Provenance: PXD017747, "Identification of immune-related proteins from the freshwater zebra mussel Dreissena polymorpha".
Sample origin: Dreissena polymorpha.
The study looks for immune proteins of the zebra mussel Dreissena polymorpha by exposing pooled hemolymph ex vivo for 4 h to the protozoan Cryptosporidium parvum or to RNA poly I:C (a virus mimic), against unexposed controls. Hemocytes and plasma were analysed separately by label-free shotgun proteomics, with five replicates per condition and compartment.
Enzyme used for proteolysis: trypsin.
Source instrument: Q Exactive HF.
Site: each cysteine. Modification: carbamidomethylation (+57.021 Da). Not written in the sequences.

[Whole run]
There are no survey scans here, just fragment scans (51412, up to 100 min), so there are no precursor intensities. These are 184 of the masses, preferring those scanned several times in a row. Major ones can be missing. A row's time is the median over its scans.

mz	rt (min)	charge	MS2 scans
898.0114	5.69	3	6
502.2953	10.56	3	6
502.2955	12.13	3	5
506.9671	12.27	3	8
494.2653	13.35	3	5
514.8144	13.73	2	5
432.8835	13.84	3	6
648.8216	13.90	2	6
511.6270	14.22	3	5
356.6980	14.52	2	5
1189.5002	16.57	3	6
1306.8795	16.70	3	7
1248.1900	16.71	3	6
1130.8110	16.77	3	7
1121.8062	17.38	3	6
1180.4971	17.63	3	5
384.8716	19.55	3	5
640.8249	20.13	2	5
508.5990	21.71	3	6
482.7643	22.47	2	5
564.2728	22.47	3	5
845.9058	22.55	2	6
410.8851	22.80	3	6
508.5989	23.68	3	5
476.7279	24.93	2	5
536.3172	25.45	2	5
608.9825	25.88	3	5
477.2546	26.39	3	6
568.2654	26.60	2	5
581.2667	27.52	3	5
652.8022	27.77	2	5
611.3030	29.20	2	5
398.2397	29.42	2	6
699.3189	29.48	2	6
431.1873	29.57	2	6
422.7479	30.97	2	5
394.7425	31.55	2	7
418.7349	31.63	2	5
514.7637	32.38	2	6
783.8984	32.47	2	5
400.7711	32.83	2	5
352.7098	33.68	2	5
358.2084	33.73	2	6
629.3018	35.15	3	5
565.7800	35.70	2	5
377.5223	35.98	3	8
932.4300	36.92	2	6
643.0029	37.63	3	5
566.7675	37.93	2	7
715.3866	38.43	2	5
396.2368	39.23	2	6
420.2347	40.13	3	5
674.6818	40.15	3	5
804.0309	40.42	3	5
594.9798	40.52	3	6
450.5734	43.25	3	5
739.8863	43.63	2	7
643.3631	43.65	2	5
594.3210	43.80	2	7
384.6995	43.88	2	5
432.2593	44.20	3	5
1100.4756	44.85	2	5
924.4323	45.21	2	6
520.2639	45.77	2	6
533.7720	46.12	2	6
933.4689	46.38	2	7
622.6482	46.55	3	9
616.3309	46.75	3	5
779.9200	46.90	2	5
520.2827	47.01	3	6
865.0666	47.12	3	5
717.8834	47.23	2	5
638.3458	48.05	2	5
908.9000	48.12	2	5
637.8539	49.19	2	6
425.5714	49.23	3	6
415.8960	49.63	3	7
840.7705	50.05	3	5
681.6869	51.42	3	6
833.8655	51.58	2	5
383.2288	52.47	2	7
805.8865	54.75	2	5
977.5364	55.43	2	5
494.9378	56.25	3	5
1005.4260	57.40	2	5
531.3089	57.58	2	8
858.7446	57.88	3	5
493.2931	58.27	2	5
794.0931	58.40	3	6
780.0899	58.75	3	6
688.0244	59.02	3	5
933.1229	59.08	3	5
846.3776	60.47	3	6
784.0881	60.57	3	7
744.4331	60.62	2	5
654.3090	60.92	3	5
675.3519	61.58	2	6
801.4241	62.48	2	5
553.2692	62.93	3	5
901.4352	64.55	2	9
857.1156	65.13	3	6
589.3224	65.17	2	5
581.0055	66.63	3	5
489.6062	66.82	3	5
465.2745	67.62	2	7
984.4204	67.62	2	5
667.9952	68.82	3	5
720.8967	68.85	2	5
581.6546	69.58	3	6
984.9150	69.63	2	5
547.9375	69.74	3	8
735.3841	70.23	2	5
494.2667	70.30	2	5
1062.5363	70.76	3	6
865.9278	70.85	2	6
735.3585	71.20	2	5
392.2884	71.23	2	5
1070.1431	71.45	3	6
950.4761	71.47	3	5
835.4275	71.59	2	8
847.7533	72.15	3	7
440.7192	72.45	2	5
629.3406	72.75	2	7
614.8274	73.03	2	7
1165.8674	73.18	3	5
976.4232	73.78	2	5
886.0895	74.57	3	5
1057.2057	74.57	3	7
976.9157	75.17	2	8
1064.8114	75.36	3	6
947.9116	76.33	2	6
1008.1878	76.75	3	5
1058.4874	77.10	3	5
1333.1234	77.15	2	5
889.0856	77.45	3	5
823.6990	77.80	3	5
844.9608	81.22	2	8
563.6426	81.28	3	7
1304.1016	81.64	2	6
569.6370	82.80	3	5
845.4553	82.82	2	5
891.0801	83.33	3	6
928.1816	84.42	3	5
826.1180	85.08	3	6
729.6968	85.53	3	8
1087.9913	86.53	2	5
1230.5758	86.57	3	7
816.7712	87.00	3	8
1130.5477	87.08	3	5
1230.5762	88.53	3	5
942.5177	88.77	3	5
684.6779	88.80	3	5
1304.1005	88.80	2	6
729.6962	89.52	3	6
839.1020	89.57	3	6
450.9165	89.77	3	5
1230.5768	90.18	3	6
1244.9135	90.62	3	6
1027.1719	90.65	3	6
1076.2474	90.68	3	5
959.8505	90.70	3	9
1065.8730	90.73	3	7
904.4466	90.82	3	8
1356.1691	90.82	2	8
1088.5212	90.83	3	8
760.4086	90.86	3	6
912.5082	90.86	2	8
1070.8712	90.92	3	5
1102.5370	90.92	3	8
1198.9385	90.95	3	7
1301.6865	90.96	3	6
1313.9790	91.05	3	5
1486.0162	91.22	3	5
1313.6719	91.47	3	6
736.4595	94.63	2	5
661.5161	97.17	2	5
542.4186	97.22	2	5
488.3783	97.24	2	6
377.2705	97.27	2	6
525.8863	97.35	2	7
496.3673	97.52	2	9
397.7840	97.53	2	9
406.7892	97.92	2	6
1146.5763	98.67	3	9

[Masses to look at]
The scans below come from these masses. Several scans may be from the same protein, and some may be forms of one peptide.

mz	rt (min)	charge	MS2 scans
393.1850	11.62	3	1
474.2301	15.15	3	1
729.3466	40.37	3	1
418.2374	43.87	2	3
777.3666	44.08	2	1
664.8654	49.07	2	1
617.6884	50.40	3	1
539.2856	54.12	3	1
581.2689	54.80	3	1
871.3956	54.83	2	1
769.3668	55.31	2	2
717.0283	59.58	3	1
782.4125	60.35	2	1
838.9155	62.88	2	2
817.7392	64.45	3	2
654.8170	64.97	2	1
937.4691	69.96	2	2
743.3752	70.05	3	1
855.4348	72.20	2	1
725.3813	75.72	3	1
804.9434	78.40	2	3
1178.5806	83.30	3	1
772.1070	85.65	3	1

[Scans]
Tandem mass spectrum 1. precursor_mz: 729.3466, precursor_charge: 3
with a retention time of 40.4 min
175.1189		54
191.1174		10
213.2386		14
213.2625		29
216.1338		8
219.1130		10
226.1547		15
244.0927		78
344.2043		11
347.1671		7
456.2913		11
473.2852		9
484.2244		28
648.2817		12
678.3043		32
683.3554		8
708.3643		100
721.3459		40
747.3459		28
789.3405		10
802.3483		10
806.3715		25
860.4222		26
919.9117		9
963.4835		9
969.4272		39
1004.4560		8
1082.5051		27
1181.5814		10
Candidates:
1) DQLPKDCFVIYQGHHGDR isolated at M+1 | 99%
Interpreted peaks: y1 at 175.1189 | y3 at 347.1671 | y4 at 484.2244 | y6 at 678.3043 | y7 at 806.3715 | y8 at 969.4272 | y9 at 1082.5051 | y10 at 1181.5814 | y13²⁺ at 802.3483 | b2 at 244.0927 | b8 at 1004.4560 | y7-NH3 at 789.3405 | internal PK at 226.1547 | internal PKDCF at 648.2817 | internal PKDCFV at 747.3459

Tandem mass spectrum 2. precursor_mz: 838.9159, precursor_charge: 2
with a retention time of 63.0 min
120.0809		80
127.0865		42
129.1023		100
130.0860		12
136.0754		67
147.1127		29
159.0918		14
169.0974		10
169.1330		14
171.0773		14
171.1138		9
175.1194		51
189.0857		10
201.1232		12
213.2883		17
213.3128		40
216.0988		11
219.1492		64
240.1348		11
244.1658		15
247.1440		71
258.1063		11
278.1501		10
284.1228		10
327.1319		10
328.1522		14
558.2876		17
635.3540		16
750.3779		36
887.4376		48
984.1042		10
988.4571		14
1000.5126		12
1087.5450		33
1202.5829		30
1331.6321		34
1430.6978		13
Candidates:
1) VFVEDSIHDEFLAR | 99%
Interpreted peaks: y1 at 175.1194 | y5 at 635.3540 | y6 at 750.3779 | y7 at 887.4376 | y8 at 1000.5126 | y9 at 1087.5450 | y10 at 1202.5829 | y11 at 1331.6321 | y12 at 1430.6978 | b2 at 247.1440 | a2 at 219.1492 | internal SI at 201.1232 | F immonium at 120.0809

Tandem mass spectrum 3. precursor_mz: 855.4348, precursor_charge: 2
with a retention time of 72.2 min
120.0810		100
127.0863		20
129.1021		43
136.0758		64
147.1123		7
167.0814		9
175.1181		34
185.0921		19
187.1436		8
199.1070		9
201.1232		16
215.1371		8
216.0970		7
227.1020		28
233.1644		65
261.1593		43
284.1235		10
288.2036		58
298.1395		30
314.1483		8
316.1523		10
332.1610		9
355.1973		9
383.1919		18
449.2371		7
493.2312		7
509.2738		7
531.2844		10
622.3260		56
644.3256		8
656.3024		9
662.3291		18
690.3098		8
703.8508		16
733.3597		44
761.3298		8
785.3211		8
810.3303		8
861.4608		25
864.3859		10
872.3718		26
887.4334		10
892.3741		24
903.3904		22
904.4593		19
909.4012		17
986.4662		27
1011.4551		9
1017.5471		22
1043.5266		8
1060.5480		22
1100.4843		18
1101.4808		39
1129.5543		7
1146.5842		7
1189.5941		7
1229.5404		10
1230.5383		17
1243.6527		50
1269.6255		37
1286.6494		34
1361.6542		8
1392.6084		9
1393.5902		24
Candidates: no peptide assigned

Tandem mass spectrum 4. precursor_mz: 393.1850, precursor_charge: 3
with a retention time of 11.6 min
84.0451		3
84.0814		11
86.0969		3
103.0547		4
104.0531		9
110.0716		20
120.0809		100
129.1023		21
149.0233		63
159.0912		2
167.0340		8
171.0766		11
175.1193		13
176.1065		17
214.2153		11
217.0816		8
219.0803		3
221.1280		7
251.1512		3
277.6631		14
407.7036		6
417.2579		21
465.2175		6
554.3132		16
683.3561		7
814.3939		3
Candidates:
1) FTDMEHGGKR | 99%
Interpreted peaks: y1 at 175.1193 | y4 at 417.2579 | y5 at 554.3132 | y5²⁺ at 277.6631 | y6 at 683.3561 | y7 at 814.3939 | y7²⁺ at 407.7036 | y8²⁺ at 465.2175 | a2 at 221.1280 | internal TD at 217.0816 | E-H2O immonium at 84.0451 | K-NH3 immonium at 84.0814 | M immonium at 104.0531 | H immonium at 110.0716 | F immonium at 120.0809

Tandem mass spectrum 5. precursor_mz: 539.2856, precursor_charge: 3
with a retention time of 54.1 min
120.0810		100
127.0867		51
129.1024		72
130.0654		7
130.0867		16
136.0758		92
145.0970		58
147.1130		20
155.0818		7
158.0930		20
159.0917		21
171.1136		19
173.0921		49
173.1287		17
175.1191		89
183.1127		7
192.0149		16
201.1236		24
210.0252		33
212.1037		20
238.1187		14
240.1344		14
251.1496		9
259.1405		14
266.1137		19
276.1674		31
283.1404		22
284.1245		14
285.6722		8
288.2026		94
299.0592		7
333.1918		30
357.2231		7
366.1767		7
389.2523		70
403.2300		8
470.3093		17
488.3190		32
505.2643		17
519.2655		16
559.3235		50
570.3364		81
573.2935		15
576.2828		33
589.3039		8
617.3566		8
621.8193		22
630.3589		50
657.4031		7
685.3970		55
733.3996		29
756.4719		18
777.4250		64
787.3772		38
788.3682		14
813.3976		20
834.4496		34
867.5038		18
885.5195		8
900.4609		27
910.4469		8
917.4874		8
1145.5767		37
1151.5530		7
Candidates:
1) TAVTPPMLAREDWK isolated at M+1 | 90%
Interpreted peaks: y1 at 147.1130 | y2 at 333.1918 | y7 at 917.4874 | y9 at 1145.5767 | y9²⁺ at 573.2935 | y10²⁺ at 621.8193 | y13³⁺ at 505.2643 | b2 at 173.0921 | y1-H2O at 129.1024 | y1-NH3 at 130.0867 | y6-NH3 at 787.3772 | y7-NH3 at 900.4609 | b2-H2O at 155.0818 | a2 at 145.0970 | W immonium at 159.0917

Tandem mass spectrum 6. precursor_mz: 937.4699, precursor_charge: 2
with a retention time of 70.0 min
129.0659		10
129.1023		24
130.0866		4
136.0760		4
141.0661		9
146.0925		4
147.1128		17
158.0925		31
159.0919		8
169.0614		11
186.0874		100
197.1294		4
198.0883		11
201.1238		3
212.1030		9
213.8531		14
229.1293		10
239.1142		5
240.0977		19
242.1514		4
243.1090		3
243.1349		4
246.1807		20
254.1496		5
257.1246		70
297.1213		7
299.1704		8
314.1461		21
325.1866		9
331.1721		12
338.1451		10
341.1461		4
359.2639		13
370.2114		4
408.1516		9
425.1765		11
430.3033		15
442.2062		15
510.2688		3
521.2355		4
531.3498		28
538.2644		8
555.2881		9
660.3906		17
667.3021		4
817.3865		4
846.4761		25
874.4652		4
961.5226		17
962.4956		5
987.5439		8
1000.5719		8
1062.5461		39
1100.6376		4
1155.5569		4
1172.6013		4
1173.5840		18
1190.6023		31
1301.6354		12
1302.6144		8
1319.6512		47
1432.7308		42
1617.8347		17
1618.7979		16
Candidates:
1) NAAGQLEQTDWETALVK | 99%
Interpreted peaks: y1 at 147.1128 | y2 at 246.1807 | y3 at 359.2639 | y4 at 430.3033 | y5 at 531.3498 | y6 at 660.3906 | y7 at 846.4761 | y9 at 1062.5461 | y10 at 1190.6023 | y11 at 1319.6512 | y12 at 1432.7308 | b2 at 186.0874 | b3 at 257.1246 | b4 at 314.1461 | b5 at 442.2062 | b6 at 555.2881 | y1-H2O at 129.1023 | y1-NH3 at 130.0866 | y10-H2O at 1172.6013 | y10-NH3 at 1173.5840 | y11-H2O at 1301.6354 | y11-NH3 at 1302.6144 | b2-NH3 at 169.0614 | b3-H2O at 239.1142 | b3-NH3 at 240.0977 | b4-NH3 at 297.1213 | b5-NH3 at 425.1765 | b6-NH3 at 538.2644 | b7-NH3 at 667.3021 | a2 at 158.0925 | a3 at 229.1293 | internal AG at 129.0659 | internal QL at 242.1514 | internal LE at 243.1349 | internal GQL at 299.1704 | internal AGQL at 370.2114 | W immonium at 159.0919

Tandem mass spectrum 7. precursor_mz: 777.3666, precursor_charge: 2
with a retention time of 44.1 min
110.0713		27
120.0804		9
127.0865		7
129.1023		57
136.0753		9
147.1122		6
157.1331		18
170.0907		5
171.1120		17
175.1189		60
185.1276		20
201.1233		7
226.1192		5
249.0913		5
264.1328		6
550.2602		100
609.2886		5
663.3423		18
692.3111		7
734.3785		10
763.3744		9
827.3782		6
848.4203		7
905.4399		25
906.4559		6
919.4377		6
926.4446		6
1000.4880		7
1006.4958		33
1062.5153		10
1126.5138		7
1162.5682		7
Candidates:
1) ALSEM[Oxidation]TGNALPYDR | 99%
Interpreted peaks: y1 at 175.1189 | y4 at 550.2602 | y5 at 663.3423 | y6 at 734.3785 | y7 at 848.4203 | y8 at 905.4399 | y9 at 1006.4958 | b2 at 185.1276 | a2 at 157.1331 | internal LS at 201.1233 | internal M[Oxidation]T at 249.0913 | Y immonium at 136.0753

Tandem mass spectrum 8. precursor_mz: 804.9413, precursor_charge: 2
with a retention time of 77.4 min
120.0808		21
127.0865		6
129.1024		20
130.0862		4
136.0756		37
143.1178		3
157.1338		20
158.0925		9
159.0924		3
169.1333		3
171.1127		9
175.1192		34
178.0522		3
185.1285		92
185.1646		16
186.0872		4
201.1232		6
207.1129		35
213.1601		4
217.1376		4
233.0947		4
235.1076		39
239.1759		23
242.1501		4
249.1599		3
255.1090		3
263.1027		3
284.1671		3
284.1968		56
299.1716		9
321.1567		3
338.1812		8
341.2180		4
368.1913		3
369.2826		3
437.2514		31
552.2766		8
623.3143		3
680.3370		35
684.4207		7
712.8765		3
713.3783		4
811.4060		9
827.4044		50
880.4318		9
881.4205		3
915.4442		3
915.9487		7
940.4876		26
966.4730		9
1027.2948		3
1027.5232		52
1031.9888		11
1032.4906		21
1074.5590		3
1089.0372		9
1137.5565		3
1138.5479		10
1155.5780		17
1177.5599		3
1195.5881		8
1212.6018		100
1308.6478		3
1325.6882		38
Candidates:
1) IAVIGQSLFGADVYR | 99%
Interpreted peaks: y1 at 175.1192 | y2 at 338.1812 | y3 at 437.2514 | y4 at 552.2766 | y5 at 623.3143 | y6 at 680.3370 | y7 at 827.4044 | y8 at 940.4876 | y9 at 1027.5232 | y10 at 1155.5780 | y11 at 1212.6018 | y12 at 1325.6882 | y13²⁺ at 712.8765 | b2 at 185.1285 | b3 at 284.1968 | y1-NH3 at 158.0925 | y2-NH3 at 321.1567 | y10-NH3 at 1138.5479 | y12-NH3 at 1308.6478 | a2 at 157.1338 | internal AV-CO at 143.1178 | internal AV at 171.1127 | internal VI-CO at 185.1646 | internal GQ at 186.0872 | internal SL at 201.1232 | internal VI at 213.1601 | internal IGQ at 299.1716 | internal AVIG at 341.2180 | F immonium at 120.0808 | Y immonium at 136.0756 | y13²⁺ iso1 at 713.3783

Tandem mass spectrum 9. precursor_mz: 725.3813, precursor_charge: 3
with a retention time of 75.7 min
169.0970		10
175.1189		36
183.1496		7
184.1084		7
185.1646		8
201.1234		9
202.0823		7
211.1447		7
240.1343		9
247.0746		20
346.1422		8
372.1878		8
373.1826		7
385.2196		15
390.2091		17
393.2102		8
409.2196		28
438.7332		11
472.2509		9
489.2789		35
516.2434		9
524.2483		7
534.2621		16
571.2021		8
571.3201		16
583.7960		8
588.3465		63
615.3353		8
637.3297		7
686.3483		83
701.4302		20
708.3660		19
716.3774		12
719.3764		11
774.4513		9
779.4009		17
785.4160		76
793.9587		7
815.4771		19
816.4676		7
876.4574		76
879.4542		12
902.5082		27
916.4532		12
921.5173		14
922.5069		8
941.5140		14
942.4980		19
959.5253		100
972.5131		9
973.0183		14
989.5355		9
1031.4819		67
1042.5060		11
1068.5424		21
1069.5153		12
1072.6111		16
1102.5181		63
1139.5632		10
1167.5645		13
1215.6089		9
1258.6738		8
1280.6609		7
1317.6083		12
Candidates:
1) RIDSVDVMDALGSNIVVNTR | 99%
Interpreted peaks: y1 at 175.1189 | y3 at 390.2091 | y4 at 489.2789 | y5 at 588.3465 | y6 at 701.4302 | y7 at 815.4771 | y8 at 902.5082 | y9 at 959.5253 | y10 at 1072.6111 | y12 at 1258.6738 | b3 at 385.2196 | b4 at 472.2509 | b5 at 571.3201 | b6 at 686.3483 | b7 at 785.4160 | b7²⁺ at 393.2102 | b8 at 916.4532 | b9 at 1031.4819 | b9²⁺ at 516.2434 | b10 at 1102.5181 | b11 at 1215.6089 | y3-NH3 at 373.1826 | y9-H2O at 941.5140 | y9-NH3 at 942.4980 | b3-H2O²⁺ at 184.1084 | precursor-H2O³⁺ at 719.3764 | internal SN at 202.0823 | internal MD at 247.0746 | internal DVM at 346.1422 | internal LGSN at 372.1878

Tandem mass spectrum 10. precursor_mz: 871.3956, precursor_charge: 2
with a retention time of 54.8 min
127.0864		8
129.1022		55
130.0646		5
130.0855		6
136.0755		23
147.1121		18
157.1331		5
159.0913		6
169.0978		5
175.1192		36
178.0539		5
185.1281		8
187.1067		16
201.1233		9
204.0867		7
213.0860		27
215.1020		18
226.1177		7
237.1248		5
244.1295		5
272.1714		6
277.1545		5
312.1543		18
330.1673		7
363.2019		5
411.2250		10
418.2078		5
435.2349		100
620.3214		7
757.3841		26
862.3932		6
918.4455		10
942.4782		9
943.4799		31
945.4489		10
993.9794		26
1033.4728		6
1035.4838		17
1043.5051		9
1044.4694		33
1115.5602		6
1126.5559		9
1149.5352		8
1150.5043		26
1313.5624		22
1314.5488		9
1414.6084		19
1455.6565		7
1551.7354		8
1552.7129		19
Candidates:
1) VDLTYDYDHLGDSTK | 99%
Interpreted peaks: y1 at 147.1121 | y6 at 620.3214 | y7 at 757.3841 | y9 at 1035.4838 | y10 at 1150.5043 | y11 at 1313.5624 | y12 at 1414.6084 | b2 at 215.1020 | y1-H2O at 129.1022 | y1-NH3 at 130.0855 | b4-H2O at 411.2250 | a2 at 187.1067 | precursor-H2O²⁺ at 862.3932 | internal DLT-H2O at 312.1543 | internal DLT at 330.1673 | Y immonium at 136.0755

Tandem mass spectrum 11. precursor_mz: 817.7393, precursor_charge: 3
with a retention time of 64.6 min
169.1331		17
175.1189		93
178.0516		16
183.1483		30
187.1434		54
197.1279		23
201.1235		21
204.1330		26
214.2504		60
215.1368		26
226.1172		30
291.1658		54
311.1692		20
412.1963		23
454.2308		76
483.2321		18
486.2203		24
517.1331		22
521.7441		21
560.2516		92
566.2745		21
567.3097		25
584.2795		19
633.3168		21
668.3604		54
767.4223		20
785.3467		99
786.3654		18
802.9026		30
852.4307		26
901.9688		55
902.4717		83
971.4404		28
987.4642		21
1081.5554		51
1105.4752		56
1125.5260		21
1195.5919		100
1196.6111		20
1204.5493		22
Candidates:
1) GCDKVPGAWATINGEQVTLYGSK | 99%
Interpreted peaks: y3 at 291.1658 | y4 at 454.2308 | y5 at 567.3097 | y6 at 668.3604 | y7 at 767.4223 | y10 at 1081.5554 | y11 at 1195.5919 | b5 at 560.2516 | b8 at 785.3467 | b9 at 971.4404 | b9²⁺ at 486.2203 | b10²⁺ at 521.7441 | b11-H2O at 1125.5260 | internal VP-CO at 169.1331 | internal TI-CO at 187.1434 | internal VP at 197.1279 | internal VT at 201.1235 | internal TI at 215.1368 | internal PGA at 226.1172 | internal PGAW at 412.1963 | internal PGAWA at 483.2321 | internal PGAWAT at 584.2795

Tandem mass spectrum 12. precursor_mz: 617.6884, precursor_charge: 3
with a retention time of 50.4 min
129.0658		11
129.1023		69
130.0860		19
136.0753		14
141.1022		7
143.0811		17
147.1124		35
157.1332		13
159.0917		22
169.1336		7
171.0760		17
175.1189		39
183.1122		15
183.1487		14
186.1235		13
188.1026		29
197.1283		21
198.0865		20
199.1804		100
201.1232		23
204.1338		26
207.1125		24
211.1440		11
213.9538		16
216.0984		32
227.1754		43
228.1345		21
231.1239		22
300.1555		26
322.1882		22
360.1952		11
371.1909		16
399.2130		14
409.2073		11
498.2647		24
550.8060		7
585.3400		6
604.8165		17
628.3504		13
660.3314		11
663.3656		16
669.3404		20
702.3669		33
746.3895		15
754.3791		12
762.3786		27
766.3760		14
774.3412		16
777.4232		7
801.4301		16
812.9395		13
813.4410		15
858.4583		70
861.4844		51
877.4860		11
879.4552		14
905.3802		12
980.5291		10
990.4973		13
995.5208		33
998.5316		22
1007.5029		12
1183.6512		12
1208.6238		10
Candidates:
1) ILADIAAGKHPFAQTLGK | 90%
Interpreted peaks: y1 at 147.1124 | y2 at 204.1338 | y8 at 861.4844 | y9 at 998.5316 | y11 at 1183.6512 | y13²⁺ at 663.3656 | y15²⁺ at 777.4232 | y16²⁺ at 812.9395 | b2 at 227.1754 | y1-H2O at 129.1023 | y1-NH3 at 130.0860 | y2-H2O at 186.1235 | y4-NH3²⁺ at 201.1232 | y9-H2O at 980.5291 | a2 at 199.1804 | internal LAD at 300.1555 | internal ADIA at 371.1909 | y16²⁺ iso1 at 813.4410
Likely interfering peptide: NTLWEGGVHGVGFVHSR (3+), giving y1 at 175.1189 | b2 at 216.0984 | y6 at 702.3669 | y7 at 801.4301 | y8 at 858.4583 | y9 at 995.5208 | y12 at 1208.6238

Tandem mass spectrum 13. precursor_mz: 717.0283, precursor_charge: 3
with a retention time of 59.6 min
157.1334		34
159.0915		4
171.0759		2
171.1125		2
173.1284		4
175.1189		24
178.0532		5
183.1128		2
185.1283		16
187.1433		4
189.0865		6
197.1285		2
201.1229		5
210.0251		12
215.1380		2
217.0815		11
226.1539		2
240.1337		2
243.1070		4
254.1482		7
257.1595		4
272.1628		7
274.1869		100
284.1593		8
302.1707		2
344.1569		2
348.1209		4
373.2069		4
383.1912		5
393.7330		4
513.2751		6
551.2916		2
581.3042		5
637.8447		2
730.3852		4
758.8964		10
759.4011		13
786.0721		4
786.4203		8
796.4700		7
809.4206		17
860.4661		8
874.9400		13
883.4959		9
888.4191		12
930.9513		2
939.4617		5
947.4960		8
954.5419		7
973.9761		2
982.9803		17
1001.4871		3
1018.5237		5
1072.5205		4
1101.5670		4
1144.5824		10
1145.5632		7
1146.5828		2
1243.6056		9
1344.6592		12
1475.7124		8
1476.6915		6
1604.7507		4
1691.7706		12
Candidates:
1) ALSEMTGNALPYDRIQDVR | 99%
Interpreted peaks: y1 at 175.1189 | y2 at 274.1869 | y6²⁺ at 393.7330 | y9²⁺ at 581.3042 | y10²⁺ at 637.8447 | y12²⁺ at 730.3852 | y13²⁺ at 758.8964 | y14²⁺ at 809.4206 | y15²⁺ at 874.9400 | y16²⁺ at 939.4617 | y17²⁺ at 982.9803 | b2 at 185.1283 | b3 at 272.1628 | y2-NH3 at 257.1595 | y9-NH3 at 1144.5824 | y16-NH3²⁺ at 930.9513 | y17-H2O²⁺ at 973.9761 | b3-H2O at 254.1482 | b4-H2O at 383.1912 | a2 at 157.1334 | internal LS-CO at 173.1284 | internal LS-H2O at 183.1128 | internal SE-CO at 189.0865 | internal LS at 201.1229 | internal SE at 217.0815 | internal GNA at 243.1070 | internal TGNA at 344.1569 | internal SEM at 348.1209 | internal DRIQ at 513.2751 | y13²⁺ iso1 at 759.4011

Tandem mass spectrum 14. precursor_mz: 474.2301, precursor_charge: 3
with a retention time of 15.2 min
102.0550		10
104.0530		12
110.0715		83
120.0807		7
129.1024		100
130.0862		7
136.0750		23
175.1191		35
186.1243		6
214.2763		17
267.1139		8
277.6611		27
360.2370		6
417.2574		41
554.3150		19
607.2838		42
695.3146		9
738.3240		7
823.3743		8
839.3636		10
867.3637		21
Compared with scan 4, this peptide measures about 243.14 Da heavier. Recurring here: that scan's y1, y4, y5 and y5²⁺.
Candidates:
1) SRFTDMEHGGKR | 99%
Interpreted peaks: y1 at 175.1191 | y3 at 360.2370 | y4 at 417.2574 | y5 at 554.3150 | y5²⁺ at 277.6611 | b5 at 607.2838 | b6 at 738.3240 | b7 at 867.3637 | internal GK at 186.1243 | E immonium at 102.0550 | M immonium at 104.0530 | H immonium at 110.0715 | F immonium at 120.0807

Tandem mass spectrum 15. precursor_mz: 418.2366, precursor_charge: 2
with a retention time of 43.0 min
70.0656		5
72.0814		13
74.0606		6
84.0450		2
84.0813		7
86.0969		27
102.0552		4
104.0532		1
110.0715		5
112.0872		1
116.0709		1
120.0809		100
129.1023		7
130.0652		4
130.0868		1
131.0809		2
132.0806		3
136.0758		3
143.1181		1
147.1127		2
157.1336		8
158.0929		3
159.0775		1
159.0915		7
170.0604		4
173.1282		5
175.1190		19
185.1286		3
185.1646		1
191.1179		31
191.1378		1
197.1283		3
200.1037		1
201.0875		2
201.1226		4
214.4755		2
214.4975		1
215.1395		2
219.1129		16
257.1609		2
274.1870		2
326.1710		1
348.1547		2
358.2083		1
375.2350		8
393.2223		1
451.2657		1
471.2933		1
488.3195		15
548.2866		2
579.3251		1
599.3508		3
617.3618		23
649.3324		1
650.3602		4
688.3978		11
Candidates:
1) FAELTVR | 99%
Interpreted peaks: y1 at 175.1190 | y2 at 274.1870 | y3 at 375.2350 | y4 at 488.3195 | y5 at 617.3618 | y6 at 688.3978 | b2 at 219.1129 | b3 at 348.1547 | y1-NH3 at 158.0929 | y2-NH3 at 257.1609 | y3-NH3 at 358.2083 | y4-NH3 at 471.2933 | y5-H2O at 599.3508 | a2 at 191.1179 | internal TV-CO at 173.1282 | internal LT-H2O at 197.1283 | internal AE at 201.0875 | internal TV at 201.1226 | internal LT at 215.1395 | V immonium at 72.0814 | T immonium at 74.0606 | E-H2O immonium at 84.0450 | L/I immonium at 86.0969 | E immonium at 102.0552 | R-NH3 immonium at 112.0872 | F immonium at 120.0809

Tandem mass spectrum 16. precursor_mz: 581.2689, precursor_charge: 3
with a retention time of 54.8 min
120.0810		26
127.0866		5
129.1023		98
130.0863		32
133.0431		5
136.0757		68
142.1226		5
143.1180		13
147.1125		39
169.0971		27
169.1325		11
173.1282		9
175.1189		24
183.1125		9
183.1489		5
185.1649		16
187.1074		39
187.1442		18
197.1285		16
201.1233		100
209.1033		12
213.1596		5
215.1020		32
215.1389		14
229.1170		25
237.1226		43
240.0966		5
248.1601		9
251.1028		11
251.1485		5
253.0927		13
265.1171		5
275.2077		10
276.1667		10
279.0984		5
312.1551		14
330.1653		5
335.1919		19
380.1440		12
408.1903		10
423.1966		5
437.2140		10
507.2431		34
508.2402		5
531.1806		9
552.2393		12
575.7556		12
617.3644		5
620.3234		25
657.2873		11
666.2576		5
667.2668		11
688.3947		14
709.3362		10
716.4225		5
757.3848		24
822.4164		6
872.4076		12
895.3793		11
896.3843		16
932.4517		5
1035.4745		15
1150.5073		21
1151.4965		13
Same neutral mass as scan 10, in a different charge state and at about the same time. The peaks in common include that scan's b2, y1, y6, y7, y9 and y10.
Candidates:
1) VDLTYDYDHLGDSTK | 99%
Interpreted peaks: y1 at 147.1125 | y2 at 248.1601 | y3 at 335.1919 | y5 at 507.2431 | y6 at 620.3234 | y7 at 757.3848 | y8 at 872.4076 | y9 at 1035.4745 | y10 at 1150.5073 | y10²⁺ at 575.7556 | y11²⁺ at 657.2873 | b2 at 215.1020 | y1-H2O at 129.1023 | y1-NH3 at 130.0863 | a2 at 187.1074 | internal DLT-H2O at 312.1551 | internal DLT at 330.1653 | internal TYD at 380.1440 | internal DHLG at 423.1966 | internal DYDH at 531.1806 | Y immonium at 136.0757

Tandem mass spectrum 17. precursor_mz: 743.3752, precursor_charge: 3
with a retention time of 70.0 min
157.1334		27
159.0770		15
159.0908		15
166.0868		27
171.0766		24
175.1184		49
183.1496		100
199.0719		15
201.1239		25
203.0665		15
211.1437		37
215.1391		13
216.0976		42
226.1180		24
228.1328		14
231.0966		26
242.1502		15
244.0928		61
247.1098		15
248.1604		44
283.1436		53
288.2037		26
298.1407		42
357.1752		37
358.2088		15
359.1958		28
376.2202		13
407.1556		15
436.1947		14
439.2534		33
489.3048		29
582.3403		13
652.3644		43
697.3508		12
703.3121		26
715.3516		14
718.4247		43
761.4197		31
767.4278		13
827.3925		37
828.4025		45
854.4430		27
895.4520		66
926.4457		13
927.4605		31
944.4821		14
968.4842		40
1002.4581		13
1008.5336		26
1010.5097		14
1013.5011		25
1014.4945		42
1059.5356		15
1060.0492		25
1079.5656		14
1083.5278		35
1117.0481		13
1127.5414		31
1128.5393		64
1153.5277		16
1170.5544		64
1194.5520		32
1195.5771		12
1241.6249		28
Candidates:
1) QSGFGKDLGEEALNEYLQTK isolated at M+1 | 90%
Interpreted peaks: y2 at 248.1604 | y3 at 376.2202 | y4 at 489.3048 | y5 at 652.3644 | y7 at 895.4520 | y8 at 1008.5336 | y9 at 1079.5656 | b2 at 216.0976 | b17²⁺ at 926.4457 | y3-H2O at 358.2088 | y3-NH3 at 359.1958 | b2-NH3 at 199.0719 | b7-NH3 at 703.3121 | b10-NH3 at 1002.4581 | internal LNE at 357.1752 | internal NEY at 407.1556

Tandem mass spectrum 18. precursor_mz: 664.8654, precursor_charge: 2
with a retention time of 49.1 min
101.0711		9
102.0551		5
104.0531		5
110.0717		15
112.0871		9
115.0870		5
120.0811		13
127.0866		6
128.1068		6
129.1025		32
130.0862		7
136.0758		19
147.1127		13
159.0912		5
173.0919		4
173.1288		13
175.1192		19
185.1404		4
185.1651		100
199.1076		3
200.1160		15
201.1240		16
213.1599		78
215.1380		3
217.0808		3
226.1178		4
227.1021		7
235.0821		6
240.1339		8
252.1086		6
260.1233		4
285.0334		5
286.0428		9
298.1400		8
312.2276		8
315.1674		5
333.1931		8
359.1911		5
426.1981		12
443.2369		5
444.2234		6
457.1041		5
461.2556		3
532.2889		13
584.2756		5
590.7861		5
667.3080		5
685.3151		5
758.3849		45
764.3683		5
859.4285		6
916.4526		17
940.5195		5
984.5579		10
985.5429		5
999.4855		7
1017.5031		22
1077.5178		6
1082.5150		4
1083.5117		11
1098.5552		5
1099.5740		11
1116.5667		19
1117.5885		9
Candidates:
1) VIVTGTPEAQWK | 99%
Interpreted peaks: y1 at 147.1127 | y2 at 333.1931 | y3 at 461.2556 | y4 at 532.2889 | y6 at 758.3849 | y7 at 859.4285 | y8 at 916.4526 | y9 at 1017.5031 | y10 at 1116.5667 | b2 at 213.1599 | b3 at 312.2276 | y1-H2O at 129.1025 | y1-NH3 at 130.0862 | y3-H2O at 443.2369 | y3-NH3 at 444.2234 | y9-H2O at 999.4855 | y10-H2O at 1098.5552 | a2 at 185.1651 | internal VT-CO at 173.1288 | internal TP at 199.1076 | internal VT at 201.1240 | internal PE at 227.1021 | internal TGT at 260.1233 | internal PEA at 298.1400 | internal VTGT at 359.1911 | internal PEAQ at 426.1981 | Q immonium at 101.0711 | E immonium at 102.0551 | W immonium at 159.0912

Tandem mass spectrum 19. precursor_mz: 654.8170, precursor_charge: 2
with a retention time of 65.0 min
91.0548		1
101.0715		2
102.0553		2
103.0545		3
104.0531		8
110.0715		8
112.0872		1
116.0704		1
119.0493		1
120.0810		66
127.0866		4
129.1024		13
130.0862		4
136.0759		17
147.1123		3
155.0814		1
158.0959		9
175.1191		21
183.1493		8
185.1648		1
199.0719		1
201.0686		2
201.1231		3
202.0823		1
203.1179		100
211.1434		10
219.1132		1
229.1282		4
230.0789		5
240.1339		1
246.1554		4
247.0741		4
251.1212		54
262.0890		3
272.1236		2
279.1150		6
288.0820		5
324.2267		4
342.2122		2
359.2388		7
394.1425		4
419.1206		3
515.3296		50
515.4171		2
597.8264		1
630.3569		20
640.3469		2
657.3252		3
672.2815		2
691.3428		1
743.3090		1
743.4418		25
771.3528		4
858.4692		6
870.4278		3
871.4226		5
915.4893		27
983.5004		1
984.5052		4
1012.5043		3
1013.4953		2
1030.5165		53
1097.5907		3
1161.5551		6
Candidates:
1) FMDGDIDGVIAR | 99%
Interpreted peaks: y1 at 175.1191 | y2 at 246.1554 | y3 at 359.2388 | y5 at 515.3296 | y6 at 630.3569 | y7 at 743.4418 | y8 at 858.4692 | y9 at 915.4893 | y10 at 1030.5165 | y11 at 1161.5551 | b2 at 279.1150 | b3 at 394.1425 | y2-NH3 at 229.1282 | y3-NH3 at 342.2122 | y10-H2O at 1012.5043 | y10-NH3 at 1013.4953 | a2 at 251.1212 | internal MD at 247.0741 | internal DGV at 272.1236 | internal DGD at 288.0820 | internal MDGD at 419.1206 | M immonium at 104.0531 | R-NH3 immonium at 112.0872 | F immonium at 120.0810

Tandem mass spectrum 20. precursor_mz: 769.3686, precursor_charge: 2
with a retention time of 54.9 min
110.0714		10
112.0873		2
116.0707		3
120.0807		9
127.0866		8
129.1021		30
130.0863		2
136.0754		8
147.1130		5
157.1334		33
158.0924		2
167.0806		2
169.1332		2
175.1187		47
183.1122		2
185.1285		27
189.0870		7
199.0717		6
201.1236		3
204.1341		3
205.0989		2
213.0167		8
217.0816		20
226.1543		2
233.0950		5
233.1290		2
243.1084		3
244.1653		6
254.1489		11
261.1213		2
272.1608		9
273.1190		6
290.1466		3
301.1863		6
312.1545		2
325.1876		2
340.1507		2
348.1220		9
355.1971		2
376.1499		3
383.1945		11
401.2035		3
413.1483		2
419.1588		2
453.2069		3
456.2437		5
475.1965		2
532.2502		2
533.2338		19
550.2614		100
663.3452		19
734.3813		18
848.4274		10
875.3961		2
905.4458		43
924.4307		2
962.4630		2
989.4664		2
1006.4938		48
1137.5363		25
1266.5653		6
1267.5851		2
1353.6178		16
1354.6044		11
Compared with scan 7, this peptide measures about 16.00 Da lighter. Recurring here: that scan's b2, y1, y4, y5, y6, y7, y8 and y9.
Candidates:
1) ALSEMTGNALPYDR | 99%
Interpreted peaks: y1 at 175.1187 | y2 at 290.1466 | y3 at 453.2069 | y4 at 550.2614 | y5 at 663.3452 | y6 at 734.3813 | y7 at 848.4274 | y8 at 905.4458 | y9 at 1006.4938 | y10 at 1137.5363 | y11 at 1266.5653 | y12 at 1353.6178 | b2 at 185.1285 | b3 at 272.1608 | b4 at 401.2035 | b9 at 875.3961 | y1-NH3 at 158.0924 | y2-NH3 at 273.1190 | y4-H2O at 532.2502 | y4-NH3 at 533.2338 | y9-NH3 at 989.4664 | b3-H2O at 254.1489 | b4-H2O at 383.1945 | a2 at 157.1334 | a3 at 244.1653 | internal LS-H2O at 183.1122 | internal SE-CO at 189.0870 | internal SE-H2O at 199.0717 | internal LS at 201.1236 | internal MT-CO at 205.0989 | internal SE at 217.0816 | internal MT at 233.0950 | internal PY-CO at 233.1290 | internal GNA at 243.1084 | internal PY at 261.1213 | internal SEM at 348.1220 | internal PYD at 376.1499 | internal EMTG at 419.1588 | R-NH3 immonium at 112.0873 | Y immonium at 136.0754

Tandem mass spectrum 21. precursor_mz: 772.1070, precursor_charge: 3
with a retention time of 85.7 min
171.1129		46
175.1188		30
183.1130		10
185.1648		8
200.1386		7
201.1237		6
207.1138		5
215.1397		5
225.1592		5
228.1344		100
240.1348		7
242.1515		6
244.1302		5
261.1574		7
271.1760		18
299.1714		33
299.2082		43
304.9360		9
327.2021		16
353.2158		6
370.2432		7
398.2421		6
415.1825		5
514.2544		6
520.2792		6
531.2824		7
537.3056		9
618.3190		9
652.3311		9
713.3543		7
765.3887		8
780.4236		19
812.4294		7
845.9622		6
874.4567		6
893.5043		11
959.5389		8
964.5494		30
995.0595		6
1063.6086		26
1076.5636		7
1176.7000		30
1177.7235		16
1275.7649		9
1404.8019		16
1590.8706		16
Candidates:
1) VAGVAGGLVDAEVLVALKDYLNK | 99%
Interpreted peaks: y2 at 261.1574 | y4 at 537.3056 | y5 at 652.3311 | y6 at 780.4236 | y7 at 893.5043 | y8 at 964.5494 | y9 at 1063.6086 | y10 at 1176.7000 | y11 at 1275.7649 | y12 at 1404.8019 | y14 at 1590.8706 | b2 at 171.1129 | b3 at 228.1344 | b4 at 327.2021 | b5 at 398.2421 | y2-NH3 at 244.1302 | y4-NH3 at 520.2792 | a3 at 200.1386 | a4 at 299.2082 | a5 at 370.2432 | internal AGVA at 299.1714 | internal VDAE at 415.1825

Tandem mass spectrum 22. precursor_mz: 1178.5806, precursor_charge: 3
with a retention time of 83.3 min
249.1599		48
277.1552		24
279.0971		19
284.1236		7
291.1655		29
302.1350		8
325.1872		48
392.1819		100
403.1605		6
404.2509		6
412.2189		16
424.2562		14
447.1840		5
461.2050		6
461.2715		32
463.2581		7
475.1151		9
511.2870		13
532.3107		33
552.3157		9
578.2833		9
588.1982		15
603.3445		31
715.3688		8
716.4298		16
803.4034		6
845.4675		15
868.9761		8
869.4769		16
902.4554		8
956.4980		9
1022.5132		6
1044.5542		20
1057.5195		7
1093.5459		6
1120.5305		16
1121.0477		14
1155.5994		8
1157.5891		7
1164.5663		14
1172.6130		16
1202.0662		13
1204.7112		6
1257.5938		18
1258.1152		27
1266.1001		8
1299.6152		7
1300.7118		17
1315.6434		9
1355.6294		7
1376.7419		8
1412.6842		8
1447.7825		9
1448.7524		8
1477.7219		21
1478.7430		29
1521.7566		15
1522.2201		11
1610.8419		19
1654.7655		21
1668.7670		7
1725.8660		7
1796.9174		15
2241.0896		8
Candidates:
1) LYDVSPNLVQYGAAEDAN[Deamidated]YFKQAQELAAGISGK isolated at M+2 | 90%
Interpreted peaks: y3 at 291.1655 | y4 at 404.2509 | y5 at 461.2715 | y6 at 532.3107 | y7 at 603.3445 | y8 at 716.4298 | y9 at 845.4675 | y11 at 1044.5542 | y12 at 1172.6130 | y13 at 1300.7118 | y14 at 1447.7825 | y15 at 1610.8419 | y16 at 1725.8660 | y17 at 1796.9174 | y22²⁺ at 1120.5305 | y23²⁺ at 1202.0662 | y24²⁺ at 1266.1001 | y25²⁺ at 1315.6434 | y28²⁺ at 1477.7219 | b2 at 277.1552 | b3 at 392.1819 | b5 at 578.2833 | b8 at 902.4554 | y10-NH3 at 956.4980 | y12-NH3 at 1155.5994 | y24-NH3²⁺ at 1257.5938 | a2 at 249.1599 | internal YD at 279.0971 | internal DVS-H2O at 284.1236 | internal DVS at 302.1350 | internal PNL at 325.1872 | internal SPNL at 412.2189 | internal PNLV at 424.2562 | internal PNLVQ at 552.3157 | internal PNLVQY at 715.3688

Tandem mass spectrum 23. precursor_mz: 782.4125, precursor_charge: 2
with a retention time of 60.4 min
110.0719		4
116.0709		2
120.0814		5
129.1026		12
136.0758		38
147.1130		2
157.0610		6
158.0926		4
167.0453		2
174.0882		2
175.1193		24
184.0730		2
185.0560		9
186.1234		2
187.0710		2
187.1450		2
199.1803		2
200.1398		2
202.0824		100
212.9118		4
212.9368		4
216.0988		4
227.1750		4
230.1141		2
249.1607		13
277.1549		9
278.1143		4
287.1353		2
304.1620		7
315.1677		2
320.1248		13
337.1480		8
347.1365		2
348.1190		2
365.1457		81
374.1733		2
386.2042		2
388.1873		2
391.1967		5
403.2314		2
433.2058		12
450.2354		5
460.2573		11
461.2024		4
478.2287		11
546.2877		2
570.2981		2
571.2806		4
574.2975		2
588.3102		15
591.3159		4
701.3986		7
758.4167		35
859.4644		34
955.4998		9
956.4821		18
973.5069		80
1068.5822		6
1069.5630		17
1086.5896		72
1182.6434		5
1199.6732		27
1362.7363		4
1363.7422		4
Candidates:
1) SNYLLNTGIQGVER | 99%
Interpreted peaks: y1 at 175.1193 | y2 at 304.1620 | y3 at 403.2314 | y5 at 588.3102 | y6 at 701.3986 | y7 at 758.4167 | y8 at 859.4644 | y9 at 973.5069 | y10 at 1086.5896 | y11 at 1199.6732 | y12 at 1362.7363 | b2 at 202.0824 | b3 at 365.1457 | b4 at 478.2287 | b5 at 591.3159 | y1-NH3 at 158.0926 | y2-NH3 at 287.1353 | y3-NH3 at 386.2042 | y5-H2O at 570.2981 | y5-NH3 at 571.2806 | y9-H2O at 955.4998 | y9-NH3 at 956.4821 | y10-H2O at 1068.5822 | y10-NH3 at 1069.5630 | y11-NH3 at 1182.6434 | b2-H2O at 184.0730 | b2-NH3 at 185.0560 | b3-H2O at 347.1365 | b3-NH3 at 348.1190 | b4-NH3 at 461.2024 | a2 at 174.0882 | a3 at 337.1480 | a4 at 450.2354 | internal LL-CO at 199.1803 | internal NT at 216.0988 | internal LL at 227.1750 | internal YL-CO at 249.1607 | internal YL at 277.1549 | internal NY at 278.1143 | internal NYL at 391.1967 | Y immonium at 136.0758 | y12 iso1 at 1363.7422

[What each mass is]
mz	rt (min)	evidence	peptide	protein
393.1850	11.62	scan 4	FTDMEHGGKR	NADH-ubiquinone oxidoreductase 75 kDa subunit, mitochondrial (A0A9D4IPI0)
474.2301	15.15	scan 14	SRFTDMEHGGKR	NADH-ubiquinone oxidoreductase 75 kDa subunit, mitochondrial (A0A9D4IPI0)
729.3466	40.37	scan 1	DQLPKDCFVIYQGHHGDR isolated at M+1	NADH-ubiquinone oxidoreductase 75 kDa subunit, mitochondrial (A0A9D4IPI0)
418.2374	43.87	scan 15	FAELTVR	formyltetrahydrofolate dehydrogenase (A0A9D4RPE9)
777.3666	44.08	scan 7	ALSEM[Oxidation]TGNALPYDR	NADH-ubiquinone oxidoreductase 75 kDa subunit, mitochondrial (A0A9D4IPI0)
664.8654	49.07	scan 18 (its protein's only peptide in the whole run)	VIVTGTPEAQWK	K Homology domain-containing protein (A0A9D4HHY5) (rests on one peptide)
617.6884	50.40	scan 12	ILADIAAGKHPFAQTLGK	NADH-ubiquinone oxidoreductase 75 kDa subunit, mitochondrial (A0A9D4IPI0)
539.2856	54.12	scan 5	TAVTPPMLAREDWK isolated at M+1	NADH-ubiquinone oxidoreductase 75 kDa subunit, mitochondrial (A0A9D4IPI0)
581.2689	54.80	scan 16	VDLTYDYDHLGDSTK	NADH-ubiquinone oxidoreductase 75 kDa subunit, mitochondrial (A0A9D4IPI0)
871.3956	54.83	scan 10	VDLTYDYDHLGDSTK	NADH-ubiquinone oxidoreductase 75 kDa subunit, mitochondrial (A0A9D4IPI0)
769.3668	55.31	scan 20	ALSEMTGNALPYDR	NADH-ubiquinone oxidoreductase 75 kDa subunit, mitochondrial (A0A9D4IPI0)
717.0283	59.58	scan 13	ALSEMTGNALPYDRIQDVR	NADH-ubiquinone oxidoreductase 75 kDa subunit, mitochondrial (A0A9D4IPI0)
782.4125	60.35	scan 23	SNYLLNTGIQGVER	NADH-ubiquinone oxidoreductase 75 kDa subunit, mitochondrial (A0A9D4IPI0)
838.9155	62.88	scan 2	VFVEDSIHDEFLAR	formyltetrahydrofolate dehydrogenase (A0A9D4RPE9)
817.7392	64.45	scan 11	GCDKVPGAWATINGEQVTLYGSK	formyltetrahydrofolate dehydrogenase (A0A9D4RPE9)
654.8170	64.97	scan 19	FMDGDIDGVIAR	formyltetrahydrofolate dehydrogenase (A0A9D4RPE9)
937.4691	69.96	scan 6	NAAGQLEQTDWETALVK	NADH-ubiquinone oxidoreductase 75 kDa subunit, mitochondrial (A0A9D4IPI0)
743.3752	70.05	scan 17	QSGFGKDLGEEALNEYLQTK isolated at M+1	formyltetrahydrofolate dehydrogenase (A0A9D4RPE9)
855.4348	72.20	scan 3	not assigned	-
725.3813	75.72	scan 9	RIDSVDVMDALGSNIVVNTR	NADH-ubiquinone oxidoreductase 75 kDa subunit, mitochondrial (A0A9D4IPI0)
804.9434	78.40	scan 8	IAVIGQSLFGADVYR	formyltetrahydrofolate dehydrogenase (A0A9D4RPE9)
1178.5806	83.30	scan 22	LYDVSPNLVQYGAAEDAN[Deamidated]YFKQAQELAAGISGK isolated at M+2	NADH-ubiquinone oxidoreductase 75 kDa subunit, mitochondrial (A0A9D4IPI0)
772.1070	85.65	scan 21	VAGVAGGLVDAEVLVALKDYLNK	a variant or close relative of NADH-ubiquinone oxidoreductase 75 kDa subunit, mitochondrial (A0A9D4IPI0)

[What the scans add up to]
- Scans 1, 4, 5, 6, 7, 9, 10, 12, 13, 14, 16, 20, 21, 22 and 23: 13 peptides of NADH-ubiquinone oxidoreductase 75 kDa subunit, mitochondrial (DPMN_161257, A0A9D4IPI0) or of its close relatives.
- Scans 2, 8, 11, 15, 17 and 19: 6 peptides of formyltetrahydrofolate dehydrogenase (DPMN_000340, A0A9D4RPE9). These scans cover residues 282-296, 505-527, 886-892, 990-1003, 1092-1103 and 1154-1173 of its 1181 residues.